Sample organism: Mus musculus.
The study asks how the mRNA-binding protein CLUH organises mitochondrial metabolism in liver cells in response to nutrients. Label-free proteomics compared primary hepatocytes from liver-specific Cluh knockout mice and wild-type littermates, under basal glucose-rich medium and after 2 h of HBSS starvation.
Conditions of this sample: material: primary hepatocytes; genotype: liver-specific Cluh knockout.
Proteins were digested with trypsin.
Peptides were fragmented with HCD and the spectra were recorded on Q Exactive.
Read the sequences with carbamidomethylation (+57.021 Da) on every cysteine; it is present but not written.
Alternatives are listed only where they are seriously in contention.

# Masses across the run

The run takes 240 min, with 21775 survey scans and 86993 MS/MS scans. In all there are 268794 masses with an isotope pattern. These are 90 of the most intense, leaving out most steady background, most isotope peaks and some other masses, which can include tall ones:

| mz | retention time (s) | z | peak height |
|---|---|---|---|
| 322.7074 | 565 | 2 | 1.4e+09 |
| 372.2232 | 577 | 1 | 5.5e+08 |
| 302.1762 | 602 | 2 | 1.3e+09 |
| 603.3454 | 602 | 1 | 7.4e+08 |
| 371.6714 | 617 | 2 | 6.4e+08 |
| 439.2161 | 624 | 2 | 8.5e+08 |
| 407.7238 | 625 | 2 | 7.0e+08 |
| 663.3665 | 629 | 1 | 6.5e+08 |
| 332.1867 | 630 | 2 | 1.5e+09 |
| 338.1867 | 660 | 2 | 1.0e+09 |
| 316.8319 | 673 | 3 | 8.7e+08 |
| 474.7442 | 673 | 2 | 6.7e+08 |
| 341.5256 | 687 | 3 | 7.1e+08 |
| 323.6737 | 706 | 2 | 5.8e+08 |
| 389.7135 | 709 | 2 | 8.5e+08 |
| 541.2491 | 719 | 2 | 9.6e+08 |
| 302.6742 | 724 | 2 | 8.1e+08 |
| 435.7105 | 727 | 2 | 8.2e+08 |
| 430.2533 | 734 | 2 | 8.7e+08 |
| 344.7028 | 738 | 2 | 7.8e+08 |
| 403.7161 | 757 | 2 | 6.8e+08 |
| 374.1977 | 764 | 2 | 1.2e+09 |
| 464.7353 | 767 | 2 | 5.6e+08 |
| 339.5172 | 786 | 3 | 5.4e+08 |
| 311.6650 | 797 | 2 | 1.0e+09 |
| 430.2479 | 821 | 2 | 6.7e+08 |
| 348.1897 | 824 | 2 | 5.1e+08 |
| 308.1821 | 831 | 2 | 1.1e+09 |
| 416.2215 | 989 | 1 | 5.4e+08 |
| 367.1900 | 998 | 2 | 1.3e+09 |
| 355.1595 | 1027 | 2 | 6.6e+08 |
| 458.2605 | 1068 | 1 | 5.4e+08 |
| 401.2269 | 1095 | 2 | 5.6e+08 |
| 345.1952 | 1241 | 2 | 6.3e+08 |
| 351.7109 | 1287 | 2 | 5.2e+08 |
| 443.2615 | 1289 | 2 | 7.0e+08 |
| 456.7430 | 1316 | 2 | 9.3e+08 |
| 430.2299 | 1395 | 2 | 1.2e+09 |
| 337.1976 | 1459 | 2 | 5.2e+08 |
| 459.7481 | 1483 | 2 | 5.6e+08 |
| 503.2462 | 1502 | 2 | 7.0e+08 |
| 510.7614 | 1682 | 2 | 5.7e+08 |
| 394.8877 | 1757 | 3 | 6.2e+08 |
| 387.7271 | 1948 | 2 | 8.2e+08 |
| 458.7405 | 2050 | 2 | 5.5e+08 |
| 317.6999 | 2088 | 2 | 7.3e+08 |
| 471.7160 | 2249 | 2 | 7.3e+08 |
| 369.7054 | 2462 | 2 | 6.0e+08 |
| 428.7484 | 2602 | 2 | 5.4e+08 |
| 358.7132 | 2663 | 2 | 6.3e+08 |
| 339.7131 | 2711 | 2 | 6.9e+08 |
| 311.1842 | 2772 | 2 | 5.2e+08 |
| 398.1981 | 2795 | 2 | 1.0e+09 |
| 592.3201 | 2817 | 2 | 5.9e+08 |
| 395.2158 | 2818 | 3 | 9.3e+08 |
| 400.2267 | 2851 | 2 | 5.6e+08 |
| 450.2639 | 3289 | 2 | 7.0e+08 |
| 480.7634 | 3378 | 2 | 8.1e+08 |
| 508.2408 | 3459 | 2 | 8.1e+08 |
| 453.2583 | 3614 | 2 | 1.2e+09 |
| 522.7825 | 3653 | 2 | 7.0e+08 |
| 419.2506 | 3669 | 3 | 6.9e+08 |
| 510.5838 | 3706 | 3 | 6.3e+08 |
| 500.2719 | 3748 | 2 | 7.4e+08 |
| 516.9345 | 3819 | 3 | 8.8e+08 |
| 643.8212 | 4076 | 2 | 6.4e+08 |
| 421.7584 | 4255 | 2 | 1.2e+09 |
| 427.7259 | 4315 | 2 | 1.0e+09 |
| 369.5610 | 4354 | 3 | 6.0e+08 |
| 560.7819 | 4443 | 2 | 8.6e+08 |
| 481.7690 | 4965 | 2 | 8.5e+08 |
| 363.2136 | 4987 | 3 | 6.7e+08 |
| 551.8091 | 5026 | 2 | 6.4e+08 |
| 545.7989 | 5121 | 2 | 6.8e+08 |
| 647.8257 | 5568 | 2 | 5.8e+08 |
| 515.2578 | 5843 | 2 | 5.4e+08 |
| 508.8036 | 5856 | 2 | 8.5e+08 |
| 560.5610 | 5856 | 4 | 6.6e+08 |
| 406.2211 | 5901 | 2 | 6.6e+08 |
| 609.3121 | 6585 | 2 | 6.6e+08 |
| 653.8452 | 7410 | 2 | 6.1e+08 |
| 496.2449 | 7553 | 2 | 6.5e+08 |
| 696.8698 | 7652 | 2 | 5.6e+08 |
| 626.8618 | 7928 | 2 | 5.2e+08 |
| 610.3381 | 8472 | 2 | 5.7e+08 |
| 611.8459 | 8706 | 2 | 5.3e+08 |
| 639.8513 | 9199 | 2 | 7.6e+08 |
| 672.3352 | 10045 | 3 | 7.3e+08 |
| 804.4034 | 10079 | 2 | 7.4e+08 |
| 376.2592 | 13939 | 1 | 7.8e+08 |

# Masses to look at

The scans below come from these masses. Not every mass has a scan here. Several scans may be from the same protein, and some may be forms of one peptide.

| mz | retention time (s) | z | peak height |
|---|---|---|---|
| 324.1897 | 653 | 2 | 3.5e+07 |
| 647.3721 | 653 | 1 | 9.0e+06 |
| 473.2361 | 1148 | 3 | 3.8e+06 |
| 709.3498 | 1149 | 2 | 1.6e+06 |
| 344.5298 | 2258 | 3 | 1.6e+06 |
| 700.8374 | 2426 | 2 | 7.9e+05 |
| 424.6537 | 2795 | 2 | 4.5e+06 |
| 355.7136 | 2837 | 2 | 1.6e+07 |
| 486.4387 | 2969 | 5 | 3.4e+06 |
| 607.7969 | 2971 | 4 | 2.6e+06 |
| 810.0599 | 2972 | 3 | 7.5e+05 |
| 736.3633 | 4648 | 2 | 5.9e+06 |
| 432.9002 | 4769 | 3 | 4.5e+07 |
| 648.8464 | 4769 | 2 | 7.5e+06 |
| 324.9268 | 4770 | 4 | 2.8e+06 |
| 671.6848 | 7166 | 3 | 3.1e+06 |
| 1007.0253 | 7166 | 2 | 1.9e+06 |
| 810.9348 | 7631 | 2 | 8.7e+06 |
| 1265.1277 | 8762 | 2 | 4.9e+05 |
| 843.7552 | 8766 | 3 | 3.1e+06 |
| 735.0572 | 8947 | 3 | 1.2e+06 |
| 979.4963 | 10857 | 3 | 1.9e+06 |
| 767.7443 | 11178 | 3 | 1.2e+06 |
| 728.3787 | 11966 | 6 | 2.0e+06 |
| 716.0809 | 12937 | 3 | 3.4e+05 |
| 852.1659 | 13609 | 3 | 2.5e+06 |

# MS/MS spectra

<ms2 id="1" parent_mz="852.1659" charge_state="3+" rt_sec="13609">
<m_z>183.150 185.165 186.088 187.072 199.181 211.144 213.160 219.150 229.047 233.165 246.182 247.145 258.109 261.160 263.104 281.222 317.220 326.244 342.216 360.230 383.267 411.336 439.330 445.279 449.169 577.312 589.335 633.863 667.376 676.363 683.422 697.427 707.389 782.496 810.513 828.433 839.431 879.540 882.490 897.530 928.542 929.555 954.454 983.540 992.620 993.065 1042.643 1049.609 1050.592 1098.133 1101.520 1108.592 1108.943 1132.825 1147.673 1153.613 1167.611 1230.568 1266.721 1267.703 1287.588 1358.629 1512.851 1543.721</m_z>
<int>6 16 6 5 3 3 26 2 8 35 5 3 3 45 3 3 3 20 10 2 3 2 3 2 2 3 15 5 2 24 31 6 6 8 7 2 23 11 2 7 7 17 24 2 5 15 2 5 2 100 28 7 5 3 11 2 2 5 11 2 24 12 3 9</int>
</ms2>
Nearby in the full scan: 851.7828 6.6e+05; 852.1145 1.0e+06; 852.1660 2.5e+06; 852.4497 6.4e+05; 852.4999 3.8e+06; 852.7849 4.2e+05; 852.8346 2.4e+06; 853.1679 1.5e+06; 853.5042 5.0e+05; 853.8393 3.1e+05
Matches:
- FLVPIESIERASGLLFVPNILAR (confidence 0.90)
Protein: Endonuclease G, mitochondrial (Endog, O08600)
Assigned peaks: 183.150 int. PI-CO, 211.144 int. PI, 219.150 int. FV-CO, 233.165 a2, 247.145 int. FV, 261.160 b2, 342.216 y6²⁺, 360.230 b3, 683.422 y6, 782.496 y7, 928.542 y17²⁺, 929.555 y8, 993.065 y18²⁺, 1042.643 y9, 1049.609 y19²⁺, 1098.133 y20²⁺, 1147.673 y21²⁺, 1512.851 b14
Probably mixed in: VLILGSGGLSIGQAGEFDYSGSQAVK/3 at m/z 851.78, with 213.160 b2, 246.182 y2, 317.220 y3, 326.244 b3, 439.330 b4, 445.279 y4, 589.335 y6, 676.363 y7, 697.427 b8, 810.513 b9, 839.431 y8, 954.454 y9, 1101.520 y10, 1230.568 y11, 1287.588 y12, 1358.629 y13

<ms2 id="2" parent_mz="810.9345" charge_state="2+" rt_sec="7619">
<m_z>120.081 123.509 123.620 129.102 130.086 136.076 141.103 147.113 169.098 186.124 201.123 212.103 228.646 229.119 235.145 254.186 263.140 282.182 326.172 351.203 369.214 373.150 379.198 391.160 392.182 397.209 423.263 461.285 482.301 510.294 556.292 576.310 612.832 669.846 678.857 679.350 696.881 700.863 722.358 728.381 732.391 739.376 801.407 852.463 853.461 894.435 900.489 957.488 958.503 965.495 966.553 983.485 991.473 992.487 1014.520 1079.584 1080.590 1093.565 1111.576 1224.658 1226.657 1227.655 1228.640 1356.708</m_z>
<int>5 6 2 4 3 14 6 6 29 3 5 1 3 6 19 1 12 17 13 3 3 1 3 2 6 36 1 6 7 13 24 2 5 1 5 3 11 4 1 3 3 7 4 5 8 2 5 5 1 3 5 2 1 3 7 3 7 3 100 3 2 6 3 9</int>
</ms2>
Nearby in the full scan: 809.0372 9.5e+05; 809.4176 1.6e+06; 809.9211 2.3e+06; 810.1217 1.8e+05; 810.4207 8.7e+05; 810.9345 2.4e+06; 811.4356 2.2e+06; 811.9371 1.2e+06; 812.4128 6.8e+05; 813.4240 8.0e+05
Matches:
- DLPALPGGPAGGTGELAK (confidence 0.99)
Protein: Endonuclease G, mitochondrial (Endog, O08600)
Assigned peaks: 129.102 y1-H2O, 130.086 y1-NH3, 141.103 int. PA-CO, 147.113 y1, 169.098 int. PA, 201.123 a2, 212.103 int. PGG, 229.119 b2, 282.182 int. LPA, 326.172 b3, 369.214 a4, 379.198 b4-H2O, 397.209 b4, 482.301 a5, 510.294 b5, 556.292 y13²⁺, 612.832 y14²⁺, 696.881 y16²⁺, 732.391 y8, 900.489 y10, 1014.520 y12, 1093.565 y13-H2O, 1111.576 y13, 1224.658 y14

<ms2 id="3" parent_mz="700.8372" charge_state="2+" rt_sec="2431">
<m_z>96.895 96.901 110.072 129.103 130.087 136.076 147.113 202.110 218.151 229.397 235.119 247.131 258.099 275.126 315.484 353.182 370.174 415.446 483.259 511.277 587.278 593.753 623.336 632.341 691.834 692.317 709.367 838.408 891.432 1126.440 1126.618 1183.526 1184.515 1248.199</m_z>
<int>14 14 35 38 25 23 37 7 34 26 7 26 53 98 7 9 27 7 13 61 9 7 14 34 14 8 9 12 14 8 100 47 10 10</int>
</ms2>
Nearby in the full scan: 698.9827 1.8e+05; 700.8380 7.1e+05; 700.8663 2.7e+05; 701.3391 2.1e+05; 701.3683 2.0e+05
Matches:
- (-17.03)-QRLAQEEESEAK (confidence 0.90)
Protein: Pescadillo homolog (Pes1, Q9EQ61)
Assigned peaks: 129.103 y1-H2O, 130.087 y1-NH3, 147.113 y1, 218.151 y2, 691.834 prec-H2O²⁺, 692.317 y6, 709.367 b6, 838.408 b7, 1183.526 b10

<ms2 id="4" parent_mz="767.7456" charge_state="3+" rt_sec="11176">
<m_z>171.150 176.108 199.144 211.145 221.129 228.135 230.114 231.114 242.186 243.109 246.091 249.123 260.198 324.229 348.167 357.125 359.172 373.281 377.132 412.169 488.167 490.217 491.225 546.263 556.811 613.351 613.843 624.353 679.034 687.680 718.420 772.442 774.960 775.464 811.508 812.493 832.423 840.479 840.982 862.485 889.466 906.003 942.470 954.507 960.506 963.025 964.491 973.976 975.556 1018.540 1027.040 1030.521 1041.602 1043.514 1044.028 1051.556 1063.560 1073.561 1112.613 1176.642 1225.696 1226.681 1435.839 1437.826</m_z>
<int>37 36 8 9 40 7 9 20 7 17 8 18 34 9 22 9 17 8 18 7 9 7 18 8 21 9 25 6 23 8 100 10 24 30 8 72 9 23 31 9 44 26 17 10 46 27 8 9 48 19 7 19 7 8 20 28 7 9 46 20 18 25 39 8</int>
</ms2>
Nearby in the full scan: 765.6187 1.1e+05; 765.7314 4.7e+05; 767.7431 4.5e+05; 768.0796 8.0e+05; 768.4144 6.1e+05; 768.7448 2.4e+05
Matches:
- FTQNMMLPIIHYPNEVIIK (confidence 0.99)
Protein: NAD(P)H oxidoreductase RTN4IP1, mitochondrial (Rtn4ip1, Q924D0)
Assigned peaks: 211.145 int. LP, 221.129 a2, 230.114 int. TQ, 231.114 b2-H2O, 242.186 y2-H2O, 243.109 int. QN, 246.091 int. NM, 249.123 b2, 260.198 y2, 324.229 int. LPI, 359.172 b3-H2O, 373.281 y3, 377.132 int. NMM, 490.217 int. NMML, 491.225 b4, 556.811 y9²⁺, 613.351 y10²⁺, 624.353 int. PIIHY, 718.420 y12²⁺, 774.960 y13²⁺, 775.464 y13²⁺+i, 812.493 y7, 840.479 y14²⁺, 840.982 y14²⁺+i, 906.003 y15²⁺, 954.507 y16-NH3²⁺, 963.025 y16²⁺, 975.556 y8, 1018.540 y17-NH3²⁺, 1112.613 y9, 1225.696 y10, 1435.839 y12

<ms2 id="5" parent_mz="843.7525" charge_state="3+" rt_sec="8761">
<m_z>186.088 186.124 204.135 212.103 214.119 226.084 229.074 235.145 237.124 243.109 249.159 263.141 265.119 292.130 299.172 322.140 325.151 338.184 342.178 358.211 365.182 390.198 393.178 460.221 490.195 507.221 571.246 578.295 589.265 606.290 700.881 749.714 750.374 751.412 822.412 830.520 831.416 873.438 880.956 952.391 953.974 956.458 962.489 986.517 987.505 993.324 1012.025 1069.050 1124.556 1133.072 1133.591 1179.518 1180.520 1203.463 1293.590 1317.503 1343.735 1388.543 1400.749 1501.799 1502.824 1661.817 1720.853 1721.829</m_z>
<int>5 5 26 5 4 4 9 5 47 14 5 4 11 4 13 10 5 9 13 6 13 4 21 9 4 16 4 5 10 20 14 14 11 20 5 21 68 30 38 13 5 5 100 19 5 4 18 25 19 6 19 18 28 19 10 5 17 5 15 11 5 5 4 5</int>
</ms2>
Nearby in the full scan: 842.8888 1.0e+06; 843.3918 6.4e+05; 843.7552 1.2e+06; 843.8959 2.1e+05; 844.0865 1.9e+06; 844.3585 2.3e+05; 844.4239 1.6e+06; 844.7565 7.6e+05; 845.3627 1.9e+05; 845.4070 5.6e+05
Matches:
- TYQNVYVCTGPLFLPRTEADGK (confidence 0.99)
Protein: Endonuclease G, mitochondrial (Endog, O08600)
Assigned peaks: 186.124 y2-H2O, 204.135 y2, 214.119 int. NV, 235.145 int. VY-CO, 237.124 a2, 243.109 int. QN, 263.141 int. VY, 265.119 b2, 292.130 int. YQ, 342.178 int. QNV, 358.211 int. PLF, 365.182 a3, 390.198 y4, 393.178 b3, 490.195 b4-NH3, 507.221 b4, 578.295 a5, 589.265 b5-NH3, 606.290 b5, 700.881 y13²⁺, 751.412 y14²⁺, 822.412 y15-H2O²⁺, 831.416 y15²⁺, 873.438 y8, 880.956 y16²⁺, 953.974 y17-NH3²⁺, 962.489 y17²⁺, 986.517 y9, 1012.025 y18²⁺, 1069.050 y19²⁺, 1124.556 y20-NH3²⁺, 1133.072 y20²⁺, 1133.591 y10, 1343.735 y12, 1400.749 y13, 1501.799 y14, 1661.817 y15

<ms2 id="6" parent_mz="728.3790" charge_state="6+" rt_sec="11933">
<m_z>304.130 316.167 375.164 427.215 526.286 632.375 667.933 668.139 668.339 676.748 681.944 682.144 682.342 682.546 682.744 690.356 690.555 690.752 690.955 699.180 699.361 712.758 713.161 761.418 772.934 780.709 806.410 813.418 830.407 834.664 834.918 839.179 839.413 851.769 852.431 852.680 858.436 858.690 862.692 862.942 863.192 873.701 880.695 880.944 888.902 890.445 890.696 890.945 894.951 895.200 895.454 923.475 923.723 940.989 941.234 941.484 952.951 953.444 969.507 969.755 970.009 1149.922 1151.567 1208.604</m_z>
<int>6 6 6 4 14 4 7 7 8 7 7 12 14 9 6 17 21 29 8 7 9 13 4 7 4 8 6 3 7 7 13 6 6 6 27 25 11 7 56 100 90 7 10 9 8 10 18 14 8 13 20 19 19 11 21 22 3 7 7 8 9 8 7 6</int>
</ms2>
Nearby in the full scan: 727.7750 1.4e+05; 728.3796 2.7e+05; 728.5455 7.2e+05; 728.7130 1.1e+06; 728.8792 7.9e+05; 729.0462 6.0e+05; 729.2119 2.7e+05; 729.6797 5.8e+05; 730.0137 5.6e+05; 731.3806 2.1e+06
Matches: unknown

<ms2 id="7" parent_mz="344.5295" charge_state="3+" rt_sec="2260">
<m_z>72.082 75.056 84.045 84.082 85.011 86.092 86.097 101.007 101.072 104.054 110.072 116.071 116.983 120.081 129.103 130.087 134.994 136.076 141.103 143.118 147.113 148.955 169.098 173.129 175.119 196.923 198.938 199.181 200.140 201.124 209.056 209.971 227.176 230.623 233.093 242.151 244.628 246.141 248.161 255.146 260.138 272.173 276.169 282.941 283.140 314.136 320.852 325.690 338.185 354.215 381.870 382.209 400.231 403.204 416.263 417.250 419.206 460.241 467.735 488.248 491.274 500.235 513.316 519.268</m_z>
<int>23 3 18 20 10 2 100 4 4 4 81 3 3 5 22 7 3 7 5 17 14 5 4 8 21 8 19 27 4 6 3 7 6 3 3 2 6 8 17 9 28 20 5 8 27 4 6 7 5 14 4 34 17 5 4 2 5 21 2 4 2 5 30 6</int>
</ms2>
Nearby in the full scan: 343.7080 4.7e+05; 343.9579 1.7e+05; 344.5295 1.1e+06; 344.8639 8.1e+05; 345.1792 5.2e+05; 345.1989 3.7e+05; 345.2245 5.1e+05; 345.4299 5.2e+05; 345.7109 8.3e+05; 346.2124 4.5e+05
Matches: none found

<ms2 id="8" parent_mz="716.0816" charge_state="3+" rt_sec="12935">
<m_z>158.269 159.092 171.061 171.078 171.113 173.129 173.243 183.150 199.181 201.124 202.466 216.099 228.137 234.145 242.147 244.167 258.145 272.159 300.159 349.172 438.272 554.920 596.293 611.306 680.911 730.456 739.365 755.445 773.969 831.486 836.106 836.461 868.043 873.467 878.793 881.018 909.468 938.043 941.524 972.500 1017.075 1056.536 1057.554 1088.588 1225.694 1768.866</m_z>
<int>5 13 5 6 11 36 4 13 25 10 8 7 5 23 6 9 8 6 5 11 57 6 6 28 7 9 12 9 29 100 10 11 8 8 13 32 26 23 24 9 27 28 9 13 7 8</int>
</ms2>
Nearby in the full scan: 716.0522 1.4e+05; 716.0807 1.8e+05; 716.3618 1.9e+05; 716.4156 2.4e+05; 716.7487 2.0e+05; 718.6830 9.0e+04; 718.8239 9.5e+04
Matches:
- LGTNVDSVLQAVIERIPPPK (confidence 0.99)
Protein: Translation factor Guf1, mitochondrial (Guf1, Q8C3X4)
Assigned peaks: 171.113 b2, 216.099 int. TN, 244.167 y2, 272.159 b3, 438.272 y4, 680.911 y12²⁺, 730.456 y13²⁺, 773.969 y14²⁺, 831.486 y15²⁺, 881.018 y16²⁺, 938.043 y17²⁺, 1017.075 y19²⁺

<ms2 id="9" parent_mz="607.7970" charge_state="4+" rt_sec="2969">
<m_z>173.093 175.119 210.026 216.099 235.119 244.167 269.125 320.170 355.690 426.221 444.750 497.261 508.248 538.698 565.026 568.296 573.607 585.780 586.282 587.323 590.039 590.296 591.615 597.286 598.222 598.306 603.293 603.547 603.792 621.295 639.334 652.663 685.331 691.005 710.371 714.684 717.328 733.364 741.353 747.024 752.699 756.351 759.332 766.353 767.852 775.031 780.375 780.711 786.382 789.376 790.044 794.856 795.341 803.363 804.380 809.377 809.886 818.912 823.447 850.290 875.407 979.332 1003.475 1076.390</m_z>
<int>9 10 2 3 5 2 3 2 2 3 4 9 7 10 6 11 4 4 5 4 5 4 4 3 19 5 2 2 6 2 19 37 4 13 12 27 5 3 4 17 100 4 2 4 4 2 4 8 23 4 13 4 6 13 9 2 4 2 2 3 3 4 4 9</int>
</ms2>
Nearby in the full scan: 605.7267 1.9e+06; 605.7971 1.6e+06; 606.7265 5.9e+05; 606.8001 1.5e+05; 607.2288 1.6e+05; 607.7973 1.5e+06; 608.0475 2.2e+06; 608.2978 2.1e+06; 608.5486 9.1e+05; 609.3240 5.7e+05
Matches:
- ATNADYRGSGFDRGHLAAAANHR (confidence 0.99)
Protein: Endonuclease G, mitochondrial (Endog, O08600)
Assigned peaks: 173.093 b2, 175.119 y1, 216.099 int. TN, 269.125 b3-H2O, 320.170 y6²⁺, 355.690 y7²⁺, 426.221 y3, 497.261 y4, 568.296 y5, 573.607 b16³⁺, 587.323 y11²⁺, 590.039 y22⁴⁺, 597.286 b17³⁺, 598.306 y17³⁺, 603.293 prec-H2O⁴⁺, 603.547 prec-NH3⁴⁺, 639.334 y6, 652.663 y18³⁺, 691.005 y19³⁺, 710.371 y7, 714.684 y20³⁺, 752.699 y21³⁺, 786.382 y22³⁺, 794.856 b15-NH3²⁺, 803.363 b15²⁺, 818.912 y16²⁺, 823.447 y8

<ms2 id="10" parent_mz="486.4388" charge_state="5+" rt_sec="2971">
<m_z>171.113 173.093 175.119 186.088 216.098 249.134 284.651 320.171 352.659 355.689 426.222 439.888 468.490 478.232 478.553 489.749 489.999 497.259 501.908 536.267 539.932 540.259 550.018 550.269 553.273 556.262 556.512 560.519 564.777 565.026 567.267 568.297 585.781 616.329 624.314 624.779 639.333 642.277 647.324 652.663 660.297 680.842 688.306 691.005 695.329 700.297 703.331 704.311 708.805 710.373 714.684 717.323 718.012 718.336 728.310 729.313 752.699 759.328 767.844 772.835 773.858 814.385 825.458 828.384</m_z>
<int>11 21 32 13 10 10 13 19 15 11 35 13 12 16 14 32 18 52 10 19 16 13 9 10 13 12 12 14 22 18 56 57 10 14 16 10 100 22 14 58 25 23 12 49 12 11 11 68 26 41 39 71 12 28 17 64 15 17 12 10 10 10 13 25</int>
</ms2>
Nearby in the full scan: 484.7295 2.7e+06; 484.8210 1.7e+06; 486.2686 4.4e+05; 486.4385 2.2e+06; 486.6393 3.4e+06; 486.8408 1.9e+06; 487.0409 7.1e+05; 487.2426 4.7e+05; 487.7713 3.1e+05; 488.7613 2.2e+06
The same neutral mass as scan 9, at another charge and at about the same time. Recurring here: that scan's y6, y6²⁺, y7, y7²⁺, y18³⁺, y19³⁺, y20³⁺ and y21³⁺.
Matches:
- ATNADYRGSGFDRGHLAAAANHR (confidence 0.90)
Protein: Endonuclease G, mitochondrial (Endog, O08600)
Assigned peaks: 173.093 b2, 175.119 y1, 249.134 y4²⁺, 284.651 y5²⁺, 320.171 y6²⁺, 355.689 y7²⁺, 426.222 y3, 497.259 y4, 568.297 y5, 639.333 y6, 652.663 y18³⁺, 691.005 y19³⁺, 710.373 y7, 714.684 y20³⁺, 752.699 y21³⁺

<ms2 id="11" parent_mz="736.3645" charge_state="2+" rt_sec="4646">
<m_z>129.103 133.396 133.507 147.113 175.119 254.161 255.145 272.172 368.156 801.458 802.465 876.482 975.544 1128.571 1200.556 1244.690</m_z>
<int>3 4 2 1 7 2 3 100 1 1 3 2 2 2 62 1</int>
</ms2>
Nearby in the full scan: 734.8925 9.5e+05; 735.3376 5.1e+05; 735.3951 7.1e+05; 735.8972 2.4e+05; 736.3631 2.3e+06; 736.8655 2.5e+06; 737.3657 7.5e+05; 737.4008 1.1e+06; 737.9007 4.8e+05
Matches:
- SRESYVLSYDPR (confidence 0.60)
Protein: Endonuclease G, mitochondrial (Endog, O08600), if the peptide is right
Assigned peaks: 175.119 y1, 254.161 y2-H2O, 255.145 y2-NH3, 272.172 y2, 1200.556 b10

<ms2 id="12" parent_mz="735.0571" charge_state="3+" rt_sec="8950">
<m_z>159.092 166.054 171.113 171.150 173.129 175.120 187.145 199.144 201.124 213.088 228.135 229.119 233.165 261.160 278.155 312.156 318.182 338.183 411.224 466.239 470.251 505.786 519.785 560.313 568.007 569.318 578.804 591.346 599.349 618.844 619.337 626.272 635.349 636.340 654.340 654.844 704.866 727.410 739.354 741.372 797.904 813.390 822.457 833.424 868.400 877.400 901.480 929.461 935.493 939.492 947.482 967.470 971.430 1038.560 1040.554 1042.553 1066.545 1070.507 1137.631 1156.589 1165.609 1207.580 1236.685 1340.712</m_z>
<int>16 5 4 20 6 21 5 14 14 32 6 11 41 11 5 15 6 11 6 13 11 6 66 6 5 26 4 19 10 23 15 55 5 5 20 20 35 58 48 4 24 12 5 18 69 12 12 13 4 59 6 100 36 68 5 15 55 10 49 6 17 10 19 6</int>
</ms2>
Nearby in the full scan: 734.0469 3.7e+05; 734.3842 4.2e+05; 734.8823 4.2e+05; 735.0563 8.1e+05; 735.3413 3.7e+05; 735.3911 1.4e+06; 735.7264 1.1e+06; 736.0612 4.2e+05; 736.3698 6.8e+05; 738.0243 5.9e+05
Matches:
- TIREVQPDVVVVELCQYR (confidence 0.99)
Protein: TraB domain-containing protein (Trabd, Q99JY4)
Assigned peaks: 171.150 int. VV-CO, 175.120 y1, 187.145 a2, 199.144 int. VV, 201.124 int. EV-CO, 213.088 int. PD, 228.135 int. VQ, 229.119 int. EV, 312.156 int. PDV, 338.183 y2, 411.224 int. PDVV, 466.239 y3, 470.251 b8²⁺, 519.785 b9²⁺, 560.313 b10-H2O²⁺, 569.318 b10²⁺, 599.349 b5, 618.844 b11²⁺, 626.272 y4, 727.410 b6, 739.354 y5, 868.400 y6, 939.492 b8, 967.470 y7, 1038.560 b9, 1042.553 y17-H2O²⁺, 1066.545 y8, 1137.631 b10, 1165.609 y9, 1236.685 b11

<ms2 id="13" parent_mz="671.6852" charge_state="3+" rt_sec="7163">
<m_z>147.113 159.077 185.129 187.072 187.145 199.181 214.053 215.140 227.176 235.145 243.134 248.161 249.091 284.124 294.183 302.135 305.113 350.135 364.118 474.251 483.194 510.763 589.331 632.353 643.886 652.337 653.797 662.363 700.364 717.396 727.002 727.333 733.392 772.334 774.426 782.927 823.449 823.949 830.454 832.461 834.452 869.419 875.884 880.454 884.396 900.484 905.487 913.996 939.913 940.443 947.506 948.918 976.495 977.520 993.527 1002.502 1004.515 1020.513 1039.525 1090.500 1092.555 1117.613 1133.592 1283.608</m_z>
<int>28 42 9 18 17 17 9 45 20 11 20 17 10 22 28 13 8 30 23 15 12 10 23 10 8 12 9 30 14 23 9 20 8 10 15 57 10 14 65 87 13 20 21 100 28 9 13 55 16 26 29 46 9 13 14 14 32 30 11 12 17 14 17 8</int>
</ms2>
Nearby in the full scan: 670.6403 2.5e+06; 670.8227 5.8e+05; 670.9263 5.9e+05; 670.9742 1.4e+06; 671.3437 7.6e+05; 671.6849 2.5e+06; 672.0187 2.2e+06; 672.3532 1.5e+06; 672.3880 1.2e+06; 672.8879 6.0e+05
Matches:
- DAYVSRLNTIYQNNLTK (confidence 0.99)
Protein: Glutathione reductase, mitochondrial (Gsr, P47791)
Assigned peaks: 147.113 y1, 159.077 a2, 187.072 b2, 187.145 int. TI-CO, 215.140 int. TI, 248.161 y2, 350.135 b3, 510.763 b9²⁺, 589.331 y5, 700.364 y6-NH3, 717.396 y6, 782.927 y13²⁺, 823.449 y14-H2O²⁺, 823.949 y14-NH3²⁺, 832.461 y14²⁺, 880.454 y7, 905.487 y15-NH3²⁺, 913.996 y15²⁺, 1002.502 b9-H2O, 1020.513 b9, 1133.592 b10

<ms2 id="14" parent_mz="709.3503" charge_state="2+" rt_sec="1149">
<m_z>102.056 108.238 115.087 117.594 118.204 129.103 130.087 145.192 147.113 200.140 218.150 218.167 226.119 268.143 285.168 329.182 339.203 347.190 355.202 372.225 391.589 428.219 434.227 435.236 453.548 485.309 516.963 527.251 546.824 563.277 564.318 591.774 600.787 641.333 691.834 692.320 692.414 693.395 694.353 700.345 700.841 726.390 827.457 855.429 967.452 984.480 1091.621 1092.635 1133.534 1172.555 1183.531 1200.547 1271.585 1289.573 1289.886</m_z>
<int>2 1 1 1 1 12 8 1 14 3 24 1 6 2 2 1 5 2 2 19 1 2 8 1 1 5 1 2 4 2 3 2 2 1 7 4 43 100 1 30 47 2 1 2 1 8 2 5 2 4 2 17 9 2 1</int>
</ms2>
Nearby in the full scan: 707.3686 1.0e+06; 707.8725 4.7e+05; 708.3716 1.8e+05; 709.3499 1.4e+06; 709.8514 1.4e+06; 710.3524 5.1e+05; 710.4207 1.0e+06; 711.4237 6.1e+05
Relative to scan 3, the neutral mass is about 17.03 Da heavier. Shared peaks include that scan's y1, y2 and y6. Moved by the same mass: that scan's b6 to 726.390, b7 to 855.429, b10 to 1200.547.
Matches:
- QRLAQEEESEAK (confidence 0.99)
Protein: Pescadillo homolog (Pes1, Q9EQ61)
Assigned peaks: 102.056 Imm-E, 129.103 y1-H2O, 130.087 y1-NH3, 147.113 y1, 200.140 y2-H2O, 218.150 y2, 268.143 b2-NH3, 285.168 b2, 329.182 y3-H2O, 347.190 y3, 428.219 b7²⁺, 434.227 y4, 527.251 b9-H2O²⁺, 563.277 y5, 591.774 b10-H2O²⁺, 600.787 b10²⁺, 692.320 y6, 700.345 prec-H2O²⁺, 700.841 prec-NH3²⁺, 726.390 b6, 855.429 b7, 967.452 b8-NH3, 984.480 b8, 1133.534 y10, 1172.555 a10, 1183.531 b10-NH3, 1200.547 b10, 1271.585 b11

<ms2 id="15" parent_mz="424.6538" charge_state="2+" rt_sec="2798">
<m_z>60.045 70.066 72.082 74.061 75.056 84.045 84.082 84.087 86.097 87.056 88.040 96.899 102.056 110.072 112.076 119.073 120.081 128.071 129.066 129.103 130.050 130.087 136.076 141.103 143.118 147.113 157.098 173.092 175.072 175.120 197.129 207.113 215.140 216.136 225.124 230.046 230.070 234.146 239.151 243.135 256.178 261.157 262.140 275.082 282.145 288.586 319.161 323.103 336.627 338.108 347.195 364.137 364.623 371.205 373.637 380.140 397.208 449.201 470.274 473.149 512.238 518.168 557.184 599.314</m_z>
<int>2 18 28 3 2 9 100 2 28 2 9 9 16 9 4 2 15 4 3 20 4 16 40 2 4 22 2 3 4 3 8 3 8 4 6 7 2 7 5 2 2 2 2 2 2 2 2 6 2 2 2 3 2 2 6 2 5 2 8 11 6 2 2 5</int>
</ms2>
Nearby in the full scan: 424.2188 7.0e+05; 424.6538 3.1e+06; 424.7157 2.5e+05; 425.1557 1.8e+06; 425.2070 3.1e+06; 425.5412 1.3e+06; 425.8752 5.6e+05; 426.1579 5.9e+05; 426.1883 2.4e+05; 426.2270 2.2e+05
Matches: none found

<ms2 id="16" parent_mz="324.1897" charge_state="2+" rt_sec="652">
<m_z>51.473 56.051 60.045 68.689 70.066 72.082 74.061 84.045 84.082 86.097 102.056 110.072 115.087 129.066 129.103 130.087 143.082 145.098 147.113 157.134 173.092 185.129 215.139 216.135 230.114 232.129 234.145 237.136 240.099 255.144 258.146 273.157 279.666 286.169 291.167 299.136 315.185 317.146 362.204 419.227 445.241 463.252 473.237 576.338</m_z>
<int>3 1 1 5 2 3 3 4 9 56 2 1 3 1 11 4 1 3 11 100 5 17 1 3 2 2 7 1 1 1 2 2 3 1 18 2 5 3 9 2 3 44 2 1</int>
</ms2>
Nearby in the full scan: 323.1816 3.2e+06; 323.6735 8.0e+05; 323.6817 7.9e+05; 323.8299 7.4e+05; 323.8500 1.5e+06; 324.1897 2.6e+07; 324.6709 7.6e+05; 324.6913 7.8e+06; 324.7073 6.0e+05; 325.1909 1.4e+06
Matches:
- AITAGSK (confidence 0.99)
Protein: Endonuclease G, mitochondrial (Endog, O08600)
Assigned peaks: 60.045 Imm-S, 74.061 Imm-T, 84.082 Imm-K-NH3, 86.097 Imm-L/I, 129.066 int. AG, 129.103 y1-H2O, 130.087 y1-NH3, 147.113 y1, 157.134 a2, 173.092 y4-NH3²⁺, 185.129 b2, 215.139 int. IT, 216.135 y2-H2O, 230.114 int. TAG, 232.129 y5²⁺, 234.145 y2, 273.157 y3-H2O, 279.666 y6-H2O²⁺, 291.167 y3, 315.185 prec-H2O²⁺, 317.146 int. TAGS, 362.204 y4, 445.241 y5-H2O, 463.252 y5, 576.338 y6

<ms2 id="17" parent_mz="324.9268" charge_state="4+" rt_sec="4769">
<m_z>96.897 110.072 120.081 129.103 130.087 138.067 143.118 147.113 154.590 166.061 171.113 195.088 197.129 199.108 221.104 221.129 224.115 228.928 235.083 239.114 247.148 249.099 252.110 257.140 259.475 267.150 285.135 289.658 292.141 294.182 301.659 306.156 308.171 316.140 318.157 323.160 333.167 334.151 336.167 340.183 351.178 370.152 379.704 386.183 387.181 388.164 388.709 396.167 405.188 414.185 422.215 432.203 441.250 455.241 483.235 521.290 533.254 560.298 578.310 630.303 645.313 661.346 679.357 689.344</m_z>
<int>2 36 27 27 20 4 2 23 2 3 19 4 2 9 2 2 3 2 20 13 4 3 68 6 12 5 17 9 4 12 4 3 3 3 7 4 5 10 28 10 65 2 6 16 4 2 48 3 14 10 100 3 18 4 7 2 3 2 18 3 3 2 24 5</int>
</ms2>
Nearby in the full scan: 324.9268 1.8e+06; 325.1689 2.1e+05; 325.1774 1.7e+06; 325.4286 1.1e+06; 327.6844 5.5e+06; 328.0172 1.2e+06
Matches:
- NHVAVPTHFFK (confidence 0.99)
Protein: Endonuclease G, mitochondrial (Endog, O08600)
Assigned peaks: 110.072 Imm-H, 120.081 Imm-F, 129.103 y1-H2O, 130.087 y1-NH3, 143.118 int. VA-CO, 147.113 y1, 171.113 int. VA, 197.129 int. VP, 199.108 int. PT, 221.104 int. TH-H2O, 221.129 y3²⁺, 224.115 a2, 235.083 b2-NH3, 239.114 int. TH, 252.110 b2, 257.140 int. HF-CO, 259.475 y6³⁺, 285.135 int. HF, 289.658 y4²⁺, 294.182 y2, 308.171 int. HVA, 318.157 int. PTH-H2O, 333.167 b3-H2O, 334.151 b3-NH3, 336.167 int. PTH, 340.183 y5²⁺, 351.178 b3, 379.704 y6-H2O²⁺, 386.183 int. THF, 388.709 y6²⁺, 405.188 b4-NH3, 422.215 b4, 432.203 int. HFF, 441.250 y3, 483.235 int. PTHF, 533.254 int. THFF, 560.298 y4-H2O, 578.310 y4, 630.303 int. PTHFF, 661.346 y5-H2O, 679.357 y5

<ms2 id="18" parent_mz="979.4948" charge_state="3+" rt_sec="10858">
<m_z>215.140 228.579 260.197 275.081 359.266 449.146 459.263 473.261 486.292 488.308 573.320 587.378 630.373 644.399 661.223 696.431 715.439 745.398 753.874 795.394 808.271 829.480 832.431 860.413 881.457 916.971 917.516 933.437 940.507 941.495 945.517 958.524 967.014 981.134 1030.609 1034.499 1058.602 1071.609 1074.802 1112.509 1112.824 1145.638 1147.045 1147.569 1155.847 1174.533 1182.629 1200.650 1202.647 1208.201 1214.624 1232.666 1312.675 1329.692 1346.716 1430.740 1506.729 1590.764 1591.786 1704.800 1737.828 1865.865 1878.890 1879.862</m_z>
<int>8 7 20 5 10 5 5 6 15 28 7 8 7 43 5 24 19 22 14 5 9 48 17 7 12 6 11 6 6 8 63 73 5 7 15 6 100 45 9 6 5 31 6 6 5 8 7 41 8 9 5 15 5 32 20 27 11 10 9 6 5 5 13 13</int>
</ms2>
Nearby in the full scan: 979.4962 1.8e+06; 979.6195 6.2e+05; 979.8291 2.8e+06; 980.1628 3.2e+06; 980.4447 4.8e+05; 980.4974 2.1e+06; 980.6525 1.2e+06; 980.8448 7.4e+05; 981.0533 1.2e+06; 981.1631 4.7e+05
Matches:
- VLRNFDSLISSNCTEELENAGVEVLK (confidence 0.99)
Protein: Glutathione reductase, mitochondrial (Gsr, P47791)
Assigned peaks: 260.197 y2, 275.081 int. NC, 359.266 y3, 449.146 int. SSNC, 473.261 b8²⁺, 488.308 y4, 573.320 b10²⁺, 587.378 y5, 630.373 b5, 644.399 y6, 715.439 y7, 745.398 b6, 753.874 b13²⁺, 795.394 b14-H2O²⁺, 829.480 y8, 832.431 b7, 860.413 b15-NH3²⁺, 917.516 a8, 933.437 b16²⁺, 940.507 y9-H2O, 941.495 y9-NH3, 945.517 b8, 958.524 y9, 1030.609 a9, 1058.602 b9, 1071.609 y10, 1145.638 b10, 1147.045 b20²⁺, 1182.629 y11-H2O, 1200.650 y11, 1232.666 b11, 1312.675 y12-NH3, 1329.692 y12, 1346.716 b12, 1430.740 y13, 1506.729 b13, 1590.764 y14, 1704.800 y15, 1865.865 b16, 1878.890 y17

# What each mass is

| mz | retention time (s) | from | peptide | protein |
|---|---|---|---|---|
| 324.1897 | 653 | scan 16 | AITAGSK | Endog |
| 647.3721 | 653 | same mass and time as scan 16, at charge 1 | AITAGSK | Endog |
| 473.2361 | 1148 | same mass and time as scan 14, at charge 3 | QRLAQEEESEAK | Pes1 |
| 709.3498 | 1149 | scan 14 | QRLAQEEESEAK | Pes1 |
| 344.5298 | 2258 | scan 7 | unassigned | - |
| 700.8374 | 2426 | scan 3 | (-17.03)-QRLAQEEESEAK | Pes1 |
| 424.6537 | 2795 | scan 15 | unassigned | - |
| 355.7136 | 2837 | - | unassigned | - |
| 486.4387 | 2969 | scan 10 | ATNADYRGSGFDRGHLAAAANHR | Endog |
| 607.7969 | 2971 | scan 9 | ATNADYRGSGFDRGHLAAAANHR | Endog |
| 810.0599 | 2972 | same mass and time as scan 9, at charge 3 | ATNADYRGSGFDRGHLAAAANHR | Endog |
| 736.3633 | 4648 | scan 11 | SRESYVLSYDPR (uncertain) | Endog, if the peptide is right |
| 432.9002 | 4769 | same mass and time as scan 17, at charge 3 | NHVAVPTHFFK | Endog |
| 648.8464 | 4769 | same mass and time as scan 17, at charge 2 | NHVAVPTHFFK | Endog |
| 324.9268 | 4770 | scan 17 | NHVAVPTHFFK | Endog |
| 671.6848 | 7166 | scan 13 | DAYVSRLNTIYQNNLTK | Gsr |
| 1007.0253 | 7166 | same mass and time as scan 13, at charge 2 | DAYVSRLNTIYQNNLTK | Gsr |
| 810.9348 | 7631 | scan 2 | DLPALPGGPAGGTGELAK | Endog |
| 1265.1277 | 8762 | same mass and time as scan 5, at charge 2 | TYQNVYVCTGPLFLPRTEADGK | Endog |
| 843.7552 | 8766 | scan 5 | TYQNVYVCTGPLFLPRTEADGK | Endog |
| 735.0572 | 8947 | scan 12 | TIREVQPDVVVVELCQYR | Trabd |
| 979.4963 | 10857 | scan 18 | VLRNFDSLISSNCTEELENAGVEVLK | Gsr |
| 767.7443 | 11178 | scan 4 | FTQNMMLPIIHYPNEVIIK | Rtn4ip1 |
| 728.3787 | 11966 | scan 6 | unassigned | - |
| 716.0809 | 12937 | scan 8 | LGTNVDSVLQAVIERIPPPK | Guf1 |
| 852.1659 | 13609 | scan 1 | FLVPIESIERASGLLFVPNILAR | Endog |

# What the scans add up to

- Scans 1, 2, 5, 9, 10, 16 and 17: 6 peptides of Endonuclease G, mitochondrial (Endog, O08600). These scans cover residues 46-63, 124-146, 186-207, 218-228, 260-282 and 288-294 of its 294 residues. Scan 11 may belong here too.
- Scans 13 and 18: 2 peptides of Glutathione reductase, mitochondrial (Gsr, P47791). These scans cover residues 126-142 and 244-269 of its 500 residues.